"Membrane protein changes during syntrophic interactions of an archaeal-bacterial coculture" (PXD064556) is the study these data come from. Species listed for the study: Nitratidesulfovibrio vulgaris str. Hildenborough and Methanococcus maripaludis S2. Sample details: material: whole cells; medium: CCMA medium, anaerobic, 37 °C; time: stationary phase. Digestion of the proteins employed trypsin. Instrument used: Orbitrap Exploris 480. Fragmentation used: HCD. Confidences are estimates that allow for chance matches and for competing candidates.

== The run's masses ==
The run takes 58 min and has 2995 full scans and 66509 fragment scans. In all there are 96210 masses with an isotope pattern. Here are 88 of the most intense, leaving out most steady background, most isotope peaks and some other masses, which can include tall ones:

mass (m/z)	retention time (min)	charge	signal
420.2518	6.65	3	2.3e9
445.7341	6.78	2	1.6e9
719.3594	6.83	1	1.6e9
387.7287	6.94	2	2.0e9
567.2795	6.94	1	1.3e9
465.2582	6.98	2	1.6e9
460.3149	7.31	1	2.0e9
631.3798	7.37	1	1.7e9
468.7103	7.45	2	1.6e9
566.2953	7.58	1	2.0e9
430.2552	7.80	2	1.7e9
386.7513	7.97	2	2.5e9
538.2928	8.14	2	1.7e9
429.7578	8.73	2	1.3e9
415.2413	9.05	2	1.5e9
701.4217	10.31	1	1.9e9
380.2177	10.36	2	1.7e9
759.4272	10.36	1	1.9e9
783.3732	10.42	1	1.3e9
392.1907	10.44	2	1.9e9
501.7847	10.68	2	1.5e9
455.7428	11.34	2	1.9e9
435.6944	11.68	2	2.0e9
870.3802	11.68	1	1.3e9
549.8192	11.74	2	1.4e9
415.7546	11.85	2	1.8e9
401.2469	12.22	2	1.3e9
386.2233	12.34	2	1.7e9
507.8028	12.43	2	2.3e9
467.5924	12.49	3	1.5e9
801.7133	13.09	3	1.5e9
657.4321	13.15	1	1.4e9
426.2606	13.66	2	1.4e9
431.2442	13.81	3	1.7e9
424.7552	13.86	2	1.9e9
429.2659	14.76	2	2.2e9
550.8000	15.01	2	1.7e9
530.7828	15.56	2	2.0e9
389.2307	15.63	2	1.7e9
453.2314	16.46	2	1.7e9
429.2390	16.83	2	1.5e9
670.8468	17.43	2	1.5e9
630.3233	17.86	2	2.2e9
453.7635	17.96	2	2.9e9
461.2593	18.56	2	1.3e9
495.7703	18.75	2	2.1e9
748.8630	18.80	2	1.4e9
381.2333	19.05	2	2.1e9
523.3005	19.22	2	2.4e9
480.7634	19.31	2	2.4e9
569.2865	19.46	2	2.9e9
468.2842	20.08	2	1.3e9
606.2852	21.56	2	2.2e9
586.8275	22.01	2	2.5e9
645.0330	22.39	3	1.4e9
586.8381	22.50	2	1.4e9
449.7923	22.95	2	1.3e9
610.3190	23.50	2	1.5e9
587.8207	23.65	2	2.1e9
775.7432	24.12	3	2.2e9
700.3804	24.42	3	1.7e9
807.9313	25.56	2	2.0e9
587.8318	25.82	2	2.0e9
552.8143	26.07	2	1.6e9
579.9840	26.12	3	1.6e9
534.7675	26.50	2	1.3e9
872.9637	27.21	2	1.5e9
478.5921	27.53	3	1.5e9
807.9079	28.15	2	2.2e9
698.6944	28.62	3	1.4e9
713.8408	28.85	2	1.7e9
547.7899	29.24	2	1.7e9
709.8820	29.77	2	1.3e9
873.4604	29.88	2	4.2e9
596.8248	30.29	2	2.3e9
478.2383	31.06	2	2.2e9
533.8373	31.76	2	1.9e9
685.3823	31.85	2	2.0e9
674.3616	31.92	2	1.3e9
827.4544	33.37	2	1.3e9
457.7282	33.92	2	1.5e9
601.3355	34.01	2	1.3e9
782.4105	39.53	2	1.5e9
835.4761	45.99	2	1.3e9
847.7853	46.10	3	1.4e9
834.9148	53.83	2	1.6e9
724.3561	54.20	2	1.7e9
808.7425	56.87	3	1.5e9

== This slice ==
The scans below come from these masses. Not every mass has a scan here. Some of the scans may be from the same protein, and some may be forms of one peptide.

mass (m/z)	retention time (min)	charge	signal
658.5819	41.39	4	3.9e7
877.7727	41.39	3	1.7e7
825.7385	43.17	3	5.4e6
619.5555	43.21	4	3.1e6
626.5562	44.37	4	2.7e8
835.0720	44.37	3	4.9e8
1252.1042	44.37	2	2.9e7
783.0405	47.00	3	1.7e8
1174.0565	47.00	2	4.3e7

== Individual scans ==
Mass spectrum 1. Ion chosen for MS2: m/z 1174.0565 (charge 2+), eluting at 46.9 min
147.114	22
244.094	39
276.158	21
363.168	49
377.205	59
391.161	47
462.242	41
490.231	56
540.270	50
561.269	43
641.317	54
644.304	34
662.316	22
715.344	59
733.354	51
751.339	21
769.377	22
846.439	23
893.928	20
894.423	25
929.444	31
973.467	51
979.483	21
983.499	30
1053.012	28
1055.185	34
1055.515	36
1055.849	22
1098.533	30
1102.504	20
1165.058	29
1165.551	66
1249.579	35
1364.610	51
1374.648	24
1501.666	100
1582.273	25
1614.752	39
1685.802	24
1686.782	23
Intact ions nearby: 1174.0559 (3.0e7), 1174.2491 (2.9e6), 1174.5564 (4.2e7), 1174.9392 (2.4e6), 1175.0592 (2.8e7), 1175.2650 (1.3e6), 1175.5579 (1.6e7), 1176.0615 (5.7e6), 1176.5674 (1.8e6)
Fragment ions:
y1 147.114
y2 276.158
y3 377.205
y4 540.270
y5 641.317
y6 769.377
y8 973.467
y9 1102.504
y10 1249.579
y11 1364.610
y12 1501.666
y12^2 751.339
y13 1614.752
y14 1685.802
y15^2 893.928
y16^2 929.444
b3 244.094
b4 391.161
b5 490.231
b6 561.269
b7 662.316
b8 733.354
b9 846.439
b10 983.499
b11 1098.533
b13 1374.648
b7-H2O 644.304
b8-H2O 715.344
a4 363.168
precursor-H2O^2 1165.058
precursor-NH3^2 1165.551
y15^2+i 894.423
Matches:
* AGDFVATAIHDFEGFQTYTEK (confidence 0.99)
From: ThiJ/PfpI family protein (DVU_0995, Q72DD4, Nitratidesulfovibrio vulgaris)

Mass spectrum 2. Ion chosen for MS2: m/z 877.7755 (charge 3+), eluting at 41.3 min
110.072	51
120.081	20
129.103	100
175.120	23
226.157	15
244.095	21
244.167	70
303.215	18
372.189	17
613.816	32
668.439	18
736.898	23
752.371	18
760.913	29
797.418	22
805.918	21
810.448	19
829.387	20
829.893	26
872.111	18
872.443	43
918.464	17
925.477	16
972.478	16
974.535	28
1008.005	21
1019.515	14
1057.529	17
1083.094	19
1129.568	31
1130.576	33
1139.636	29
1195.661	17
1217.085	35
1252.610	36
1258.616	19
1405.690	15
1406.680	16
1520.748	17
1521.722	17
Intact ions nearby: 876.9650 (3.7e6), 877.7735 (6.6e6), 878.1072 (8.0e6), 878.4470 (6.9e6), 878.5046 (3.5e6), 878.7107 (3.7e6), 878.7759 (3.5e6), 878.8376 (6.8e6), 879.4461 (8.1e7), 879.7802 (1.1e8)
Fragment ions:
y1 175.120
y2 303.215
y6 797.418
y7 925.477
y9 1129.568
y10 1258.616
y11 1405.690
y13^2 829.387
b4 372.189
b10 974.535
b12^2 613.816
internal-AGD 244.095
Imm-H 110.072
Imm-F 120.081
y13^2+i 829.893
y9+i 1130.576
Matches:
* KAGDFVATAIHDFEGFQTYTEKR (confidence 0.90)
From: ThiJ/PfpI family protein (DVU_0995, Q72DD4, Nitratidesulfovibrio vulgaris)

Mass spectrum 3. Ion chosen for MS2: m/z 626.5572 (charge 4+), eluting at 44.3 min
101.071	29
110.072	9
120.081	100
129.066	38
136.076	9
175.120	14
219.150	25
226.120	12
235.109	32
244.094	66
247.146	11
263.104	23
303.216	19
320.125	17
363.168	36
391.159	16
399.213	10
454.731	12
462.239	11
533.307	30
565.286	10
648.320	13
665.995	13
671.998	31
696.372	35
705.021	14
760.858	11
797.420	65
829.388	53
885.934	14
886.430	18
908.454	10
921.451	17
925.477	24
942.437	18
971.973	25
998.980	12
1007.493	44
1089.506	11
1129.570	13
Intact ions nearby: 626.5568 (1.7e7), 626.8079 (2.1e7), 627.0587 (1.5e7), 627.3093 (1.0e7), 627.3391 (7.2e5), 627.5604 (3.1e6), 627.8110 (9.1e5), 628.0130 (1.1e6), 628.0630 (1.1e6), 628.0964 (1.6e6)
Against scan 2, this peptide measures about 128.10 Da lighter. The peaks in common include that scan's y1, y2, y6, y7, y9 and y13^2.
Fragment ions:
y1 175.120
y2 303.216
y4 533.307
y5 696.372
y6 797.420
y6^2 399.213
y7 925.477
y9 1129.570
y9^2 565.286
y12^2 760.858
y13^2 829.388
y14^2 885.934
y15^2 921.451
y16^2 971.973
y16^3 648.320
y17^2 1007.493
y17^3 671.998
y18^3 705.021
b2 129.066
b3 244.094
b4 391.159
y7-NH3 908.454
y7-NH3^2 454.731
y17-NH3^2 998.980
a2 101.071
a4 363.168
internal-FV-CO 219.150
internal-DF-CO 235.109
internal-FV 247.146
internal-DF 263.104
internal-GDF 320.125
Imm-H 110.072
Imm-F 120.081
Imm-Y 136.076
y14^2+i 886.430
Matches:
* AGDFVATAIHDFEGFQTYTEKR (confidence 0.99)
From: ThiJ/PfpI family protein (DVU_0995, Q72DD4, Nitratidesulfovibrio vulgaris)

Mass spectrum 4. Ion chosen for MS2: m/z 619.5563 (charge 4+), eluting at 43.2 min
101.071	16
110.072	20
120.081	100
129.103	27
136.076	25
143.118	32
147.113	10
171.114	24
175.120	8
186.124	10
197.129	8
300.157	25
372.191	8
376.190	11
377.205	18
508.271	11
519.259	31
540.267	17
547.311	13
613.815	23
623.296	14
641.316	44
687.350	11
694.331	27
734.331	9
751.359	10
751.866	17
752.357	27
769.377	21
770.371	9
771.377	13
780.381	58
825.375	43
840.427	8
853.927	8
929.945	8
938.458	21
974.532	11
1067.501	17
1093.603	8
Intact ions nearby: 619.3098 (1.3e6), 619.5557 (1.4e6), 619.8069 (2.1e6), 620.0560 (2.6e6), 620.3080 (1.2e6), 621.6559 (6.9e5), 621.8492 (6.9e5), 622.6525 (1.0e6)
Relative to scan 1, this peptide measures about 128.10 Da heavier. The peaks in common include scan 1's y1, y3, y4, y5 and y6. Shifted by that mass: scan 1's b3 to 372.191 (b4 here), b4 to 519.259 (b5 here), b9 to 974.532 (b10 here).
Fragment ions:
y1 147.113
y3 377.205
y4 540.267
y5 641.316
y6 769.377
b4 372.191
b5 519.259
b10 974.532
b12^2 613.815
b13^2 687.350
b14^2 751.866
b15^2 780.381
y1-H2O 129.103
y6-H2O 751.359
y6-NH3 752.357
y6-H2O^2 376.190
b15-H2O^2 771.377
internal-VA-CO 143.118
internal-VA 171.114
Imm-Q 101.071
Imm-H 110.072
Imm-F 120.081
Imm-Y 136.076
Matches:
* KAGDFVATAIHDFEGFQTYTEK (confidence 0.99)
From: ThiJ/PfpI family protein (DVU_0995, Q72DD4, Nitratidesulfovibrio vulgaris)

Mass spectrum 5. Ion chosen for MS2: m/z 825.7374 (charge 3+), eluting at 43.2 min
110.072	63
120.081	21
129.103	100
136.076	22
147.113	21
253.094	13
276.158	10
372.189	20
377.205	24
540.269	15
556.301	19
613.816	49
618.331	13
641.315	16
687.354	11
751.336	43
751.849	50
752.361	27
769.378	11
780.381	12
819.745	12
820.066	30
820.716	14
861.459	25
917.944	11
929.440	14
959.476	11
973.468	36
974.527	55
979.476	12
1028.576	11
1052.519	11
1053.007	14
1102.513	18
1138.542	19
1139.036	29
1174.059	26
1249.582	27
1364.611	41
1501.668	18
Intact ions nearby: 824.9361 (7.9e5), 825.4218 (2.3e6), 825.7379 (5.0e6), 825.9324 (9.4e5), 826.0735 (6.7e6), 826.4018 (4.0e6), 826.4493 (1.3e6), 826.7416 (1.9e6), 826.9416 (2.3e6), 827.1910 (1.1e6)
Same neutral mass as scan 4, at another charge and at about the same time. Shared peaks include scan 4's b12^2, b13^2, b15^2, y1, y3, y4, y5 and y6.
Fragment ions:
y1 147.113
y2 276.158
y3 377.205
y4 540.269
y5 641.315
y6 769.378
y8 973.468
y9 1102.513
y10 1249.582
y11 1364.611
y12 1501.668
y12^2 751.336
y16^2 929.440
y18^2 1052.519
y20^2 1138.542
y21^2 1174.059
b4 372.189
b6 618.331
b9 861.459
b10 974.527
b11^2 556.301
b12^2 613.816
b13^2 687.354
b15^2 780.381
b17^2 917.944
y1-H2O 129.103
y6-NH3 752.361
b18-H2O^2 959.476
precursor-H2O^3 819.745
precursor-NH3^3 820.066
internal-HD 253.094
Imm-H 110.072
Imm-F 120.081
Imm-Y 136.076
y20^2+i 1139.036
Matches:
* KAGDFVATAIHDFEGFQTYTEK (confidence 0.99)
From: ThiJ/PfpI family protein (DVU_0995, Q72DD4, Nitratidesulfovibrio vulgaris)

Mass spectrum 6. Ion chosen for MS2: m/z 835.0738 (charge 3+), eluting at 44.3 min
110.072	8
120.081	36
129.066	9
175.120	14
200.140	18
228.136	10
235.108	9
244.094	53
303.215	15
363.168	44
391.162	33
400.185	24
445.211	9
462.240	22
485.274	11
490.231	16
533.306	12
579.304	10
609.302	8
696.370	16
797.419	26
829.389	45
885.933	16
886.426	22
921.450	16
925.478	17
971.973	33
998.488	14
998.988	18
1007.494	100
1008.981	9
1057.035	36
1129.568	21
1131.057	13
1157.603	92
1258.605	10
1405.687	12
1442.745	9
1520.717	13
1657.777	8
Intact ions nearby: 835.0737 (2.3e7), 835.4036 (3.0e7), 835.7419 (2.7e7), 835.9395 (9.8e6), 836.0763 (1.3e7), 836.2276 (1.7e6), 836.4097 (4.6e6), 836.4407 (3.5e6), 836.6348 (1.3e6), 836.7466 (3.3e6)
The same neutral mass as scan 3, at another charge and at about the same time. The peaks in common include scan 3's y6, y7, y9, y13^2, y14^2, y15^2, y16^2 and y17^2.
Fragment ions:
y1 175.120
y2 303.215
y4 533.306
y5 696.370
y6 797.419
y7 925.478
y9 1129.568
y10 1258.605
y11 1405.687
y12 1520.717
y13 1657.777
y13^2 829.389
y14^2 885.933
y15^2 921.450
y16^2 971.973
y17^2 1007.494
y18^2 1057.035
b2 129.066
b3 244.094
b4 391.162
b5 490.231
y17-H2O^2 998.488
y17-NH3^2 998.988
a4 363.168
a5 462.240
Imm-H 110.072
Imm-F 120.081
Matches:
* AGDFVATAIHDFEGFQTYTEKR (confidence 0.99)
From: ThiJ/PfpI family protein (DVU_0995, Q72DD4, Nitratidesulfovibrio vulgaris)

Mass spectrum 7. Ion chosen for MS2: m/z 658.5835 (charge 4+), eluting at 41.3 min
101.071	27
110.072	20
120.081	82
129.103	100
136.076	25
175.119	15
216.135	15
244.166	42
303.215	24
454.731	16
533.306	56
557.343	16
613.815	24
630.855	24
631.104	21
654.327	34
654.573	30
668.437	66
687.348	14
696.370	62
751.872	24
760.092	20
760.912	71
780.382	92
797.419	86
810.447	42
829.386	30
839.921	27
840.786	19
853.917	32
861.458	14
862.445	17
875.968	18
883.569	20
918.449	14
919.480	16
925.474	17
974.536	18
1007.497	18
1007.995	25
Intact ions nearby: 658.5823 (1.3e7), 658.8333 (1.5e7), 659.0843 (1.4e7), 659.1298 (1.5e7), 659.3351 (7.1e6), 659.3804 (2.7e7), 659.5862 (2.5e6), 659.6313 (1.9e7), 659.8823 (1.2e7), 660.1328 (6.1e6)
Same neutral mass as scan 2, at another charge and at about the same time. Recurring here: scan 2's b10, b12^2, y1, y2, y6, y7 and y13^2.
Fragment ions:
y1 175.119
y2 303.215
y4 533.306
y5 696.370
y6 797.419
y7 925.474
y13^2 829.386
y17^2 1007.497
b9 861.458
b10 974.536
b12^2 613.815
b13^2 687.348
b14^2 751.872
b15^2 780.382
b16^2 853.917
y7-NH3^2 454.731
precursor-NH3^4 654.327
Imm-Q 101.071
Imm-H 110.072
Imm-F 120.081
Imm-Y 136.076
precursor-NH3^4+i 654.573
y17^2+i 1007.995
Matches:
* KAGDFVATAIHDFEGFQTYTEKR (confidence 0.99)
From: ThiJ/PfpI family protein (DVU_0995, Q72DD4, Nitratidesulfovibrio vulgaris)

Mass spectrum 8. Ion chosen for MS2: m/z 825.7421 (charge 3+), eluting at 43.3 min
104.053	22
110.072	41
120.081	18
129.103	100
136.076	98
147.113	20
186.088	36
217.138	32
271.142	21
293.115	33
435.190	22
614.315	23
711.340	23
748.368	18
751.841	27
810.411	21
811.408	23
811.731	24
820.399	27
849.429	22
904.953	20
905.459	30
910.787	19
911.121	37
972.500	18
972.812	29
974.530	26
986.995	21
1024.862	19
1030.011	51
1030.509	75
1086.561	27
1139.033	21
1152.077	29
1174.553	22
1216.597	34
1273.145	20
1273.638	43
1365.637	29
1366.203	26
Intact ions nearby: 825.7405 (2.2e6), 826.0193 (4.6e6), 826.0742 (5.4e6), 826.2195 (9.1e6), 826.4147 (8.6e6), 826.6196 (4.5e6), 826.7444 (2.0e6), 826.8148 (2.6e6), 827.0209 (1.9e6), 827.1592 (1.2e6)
Fragment ions:
y1 147.113
b10 974.530
y1-H2O 129.103
Imm-H 110.072
Imm-F 120.081
Imm-Y 136.076
Matches:
* KAGDFVATAIHDFEGFQTYTEK (confidence 0.60)
From: ThiJ/PfpI family protein (DVU_0995, Q72DD4, Nitratidesulfovibrio vulgaris), if the peptide is right

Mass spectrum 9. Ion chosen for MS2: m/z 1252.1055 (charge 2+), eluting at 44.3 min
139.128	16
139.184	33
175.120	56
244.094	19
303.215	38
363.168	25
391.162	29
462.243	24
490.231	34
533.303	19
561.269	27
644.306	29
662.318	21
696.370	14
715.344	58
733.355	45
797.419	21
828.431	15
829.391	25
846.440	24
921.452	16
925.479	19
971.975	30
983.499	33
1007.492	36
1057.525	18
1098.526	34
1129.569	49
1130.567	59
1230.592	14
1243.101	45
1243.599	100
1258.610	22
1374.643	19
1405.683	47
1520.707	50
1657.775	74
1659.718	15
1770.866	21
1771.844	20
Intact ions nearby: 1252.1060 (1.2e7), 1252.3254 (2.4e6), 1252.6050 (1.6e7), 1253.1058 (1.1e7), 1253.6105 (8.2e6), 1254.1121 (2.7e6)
Same neutral mass as scan 6, in a different charge state and at about the same time. Shared peaks include that scan's y10, y11, y12, y13, y13^2, y15^2, y16^2 and y17^2.
Fragment ions:
y1 175.120
y2 303.215
y4 533.303
y5 696.370
y6 797.419
y7 925.479
y9 1129.569
y10 1258.610
y11 1405.683
y12 1520.707
y13 1657.775
y13^2 829.391
y14 1770.866
y15^2 921.452
y16^2 971.975
y17^2 1007.492
y19^2 1130.567
b3 244.094
b4 391.162
b5 490.231
b6 561.269
b7 662.318
b8 733.355
b9 846.440
b10 983.499
b11 1098.526
b13 1374.643
b7-H2O 644.306
b8-H2O 715.344
b9-H2O 828.431
a4 363.168
precursor-H2O^2 1243.101
precursor-NH3^2 1243.599
Matches:
* AGDFVATAIHDFEGFQTYTEKR (confidence 0.99)
From: ThiJ/PfpI family protein (DVU_0995, Q72DD4, Nitratidesulfovibrio vulgaris)

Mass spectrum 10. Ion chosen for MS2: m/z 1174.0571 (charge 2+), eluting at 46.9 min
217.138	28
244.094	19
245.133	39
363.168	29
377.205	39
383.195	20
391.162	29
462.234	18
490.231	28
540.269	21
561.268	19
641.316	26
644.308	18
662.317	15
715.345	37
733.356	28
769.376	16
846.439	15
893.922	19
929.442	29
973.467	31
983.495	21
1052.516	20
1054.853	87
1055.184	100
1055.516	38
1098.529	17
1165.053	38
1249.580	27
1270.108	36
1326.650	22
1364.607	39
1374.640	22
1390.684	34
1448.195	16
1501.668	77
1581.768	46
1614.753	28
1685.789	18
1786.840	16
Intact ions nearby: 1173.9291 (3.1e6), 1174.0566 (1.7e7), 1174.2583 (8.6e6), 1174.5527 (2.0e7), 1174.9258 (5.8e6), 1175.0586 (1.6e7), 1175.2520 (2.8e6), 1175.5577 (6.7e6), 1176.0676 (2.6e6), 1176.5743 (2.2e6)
Same precursor as scan 1 and at about the same time. The peaks in common include scan 1's y8, y10, y11, y12, y13, y14, y15^2 and y16^2.
Fragment ions:
y3 377.205
y4 540.269
y5 641.316
y6 769.376
y8 973.467
y10 1249.580
y11 1364.607
y12 1501.668
y13 1614.753
y14 1685.789
y15 1786.840
y15^2 893.922
y16^2 929.442
y18^2 1052.516
b3 244.094
b4 391.162
b5 490.231
b6 561.268
b7 662.317
b8 733.356
b9 846.439
b10 983.495
b11 1098.529
b13 1374.640
b7-H2O 644.308
b8-H2O 715.345
a4 363.168
a5 462.234
precursor-H2O^2 1165.053
Matches:
* AGDFVATAIHDFEGFQTYTEK (confidence 0.99)
From: ThiJ/PfpI family protein (DVU_0995, Q72DD4, Nitratidesulfovibrio vulgaris)

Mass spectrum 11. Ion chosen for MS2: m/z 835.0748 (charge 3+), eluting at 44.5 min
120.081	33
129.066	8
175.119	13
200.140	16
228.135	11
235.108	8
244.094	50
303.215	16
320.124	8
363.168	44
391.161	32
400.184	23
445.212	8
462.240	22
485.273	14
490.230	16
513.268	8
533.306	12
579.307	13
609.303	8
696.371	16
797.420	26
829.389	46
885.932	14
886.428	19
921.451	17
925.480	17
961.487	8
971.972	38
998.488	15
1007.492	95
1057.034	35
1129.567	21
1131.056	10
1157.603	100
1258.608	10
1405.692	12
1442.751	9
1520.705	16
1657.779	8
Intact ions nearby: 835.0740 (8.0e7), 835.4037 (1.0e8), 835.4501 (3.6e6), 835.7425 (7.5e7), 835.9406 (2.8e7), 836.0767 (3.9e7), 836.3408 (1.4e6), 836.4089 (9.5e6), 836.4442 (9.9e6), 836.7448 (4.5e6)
The same neutral mass as scan 3, at another charge and at about the same time. Shared peaks include that scan's y6, y7, y9, y13^2, y14^2, y15^2, y16^2 and y17^2.
Fragment ions:
y1 175.119
y2 303.215
y4 533.306
y5 696.371
y6 797.420
y7 925.480
y9 1129.567
y10 1258.608
y11 1405.692
y12 1520.705
y13 1657.779
y13^2 829.389
y14^2 885.932
y15^2 921.451
y16^2 971.972
y17^2 1007.492
y18^2 1057.034
b2 129.066
b3 244.094
b4 391.161
b5 490.230
y17-H2O^2 998.488
a4 363.168
a5 462.240
internal-GDF 320.124
Imm-F 120.081
y14^2+i 886.428
Matches:
* AGDFVATAIHDFEGFQTYTEKR (confidence 0.99)
From: ThiJ/PfpI family protein (DVU_0995, Q72DD4, Nitratidesulfovibrio vulgaris)
Probable second peptide in the scan: NIDGLPVEDAMNLLR (2+, m/z 835.44): b2 228.135, b4 400.184, b5 513.268, y8 961.487, y10 1157.603

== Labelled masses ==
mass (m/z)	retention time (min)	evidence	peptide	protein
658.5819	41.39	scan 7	KAGDFVATAIHDFEGFQTYTEKR	ThiJ/PfpI family protein (Q72DD4)
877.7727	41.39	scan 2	KAGDFVATAIHDFEGFQTYTEKR	ThiJ/PfpI family protein (Q72DD4)
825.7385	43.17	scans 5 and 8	KAGDFVATAIHDFEGFQTYTEK	ThiJ/PfpI family protein (Q72DD4)
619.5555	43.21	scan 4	KAGDFVATAIHDFEGFQTYTEK	ThiJ/PfpI family protein (Q72DD4)
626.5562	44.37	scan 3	AGDFVATAIHDFEGFQTYTEKR	ThiJ/PfpI family protein (Q72DD4)
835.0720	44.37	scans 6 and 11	AGDFVATAIHDFEGFQTYTEKR	ThiJ/PfpI family protein (Q72DD4)
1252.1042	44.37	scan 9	AGDFVATAIHDFEGFQTYTEKR	ThiJ/PfpI family protein (Q72DD4)
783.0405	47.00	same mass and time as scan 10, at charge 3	AGDFVATAIHDFEGFQTYTEK	ThiJ/PfpI family protein (Q72DD4)
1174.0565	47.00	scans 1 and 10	AGDFVATAIHDFEGFQTYTEK	ThiJ/PfpI family protein (Q72DD4)

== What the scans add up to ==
- Scans 1, 2, 3, 4, 5, 6, 7, 9, 10 and 11: 4 peptides of ThiJ/PfpI family protein (DVU_0995, Q72DD4, Nitratidesulfovibrio vulgaris). These scans cover residues 41-63 of its 195 residues. Scan 8 may belong here too.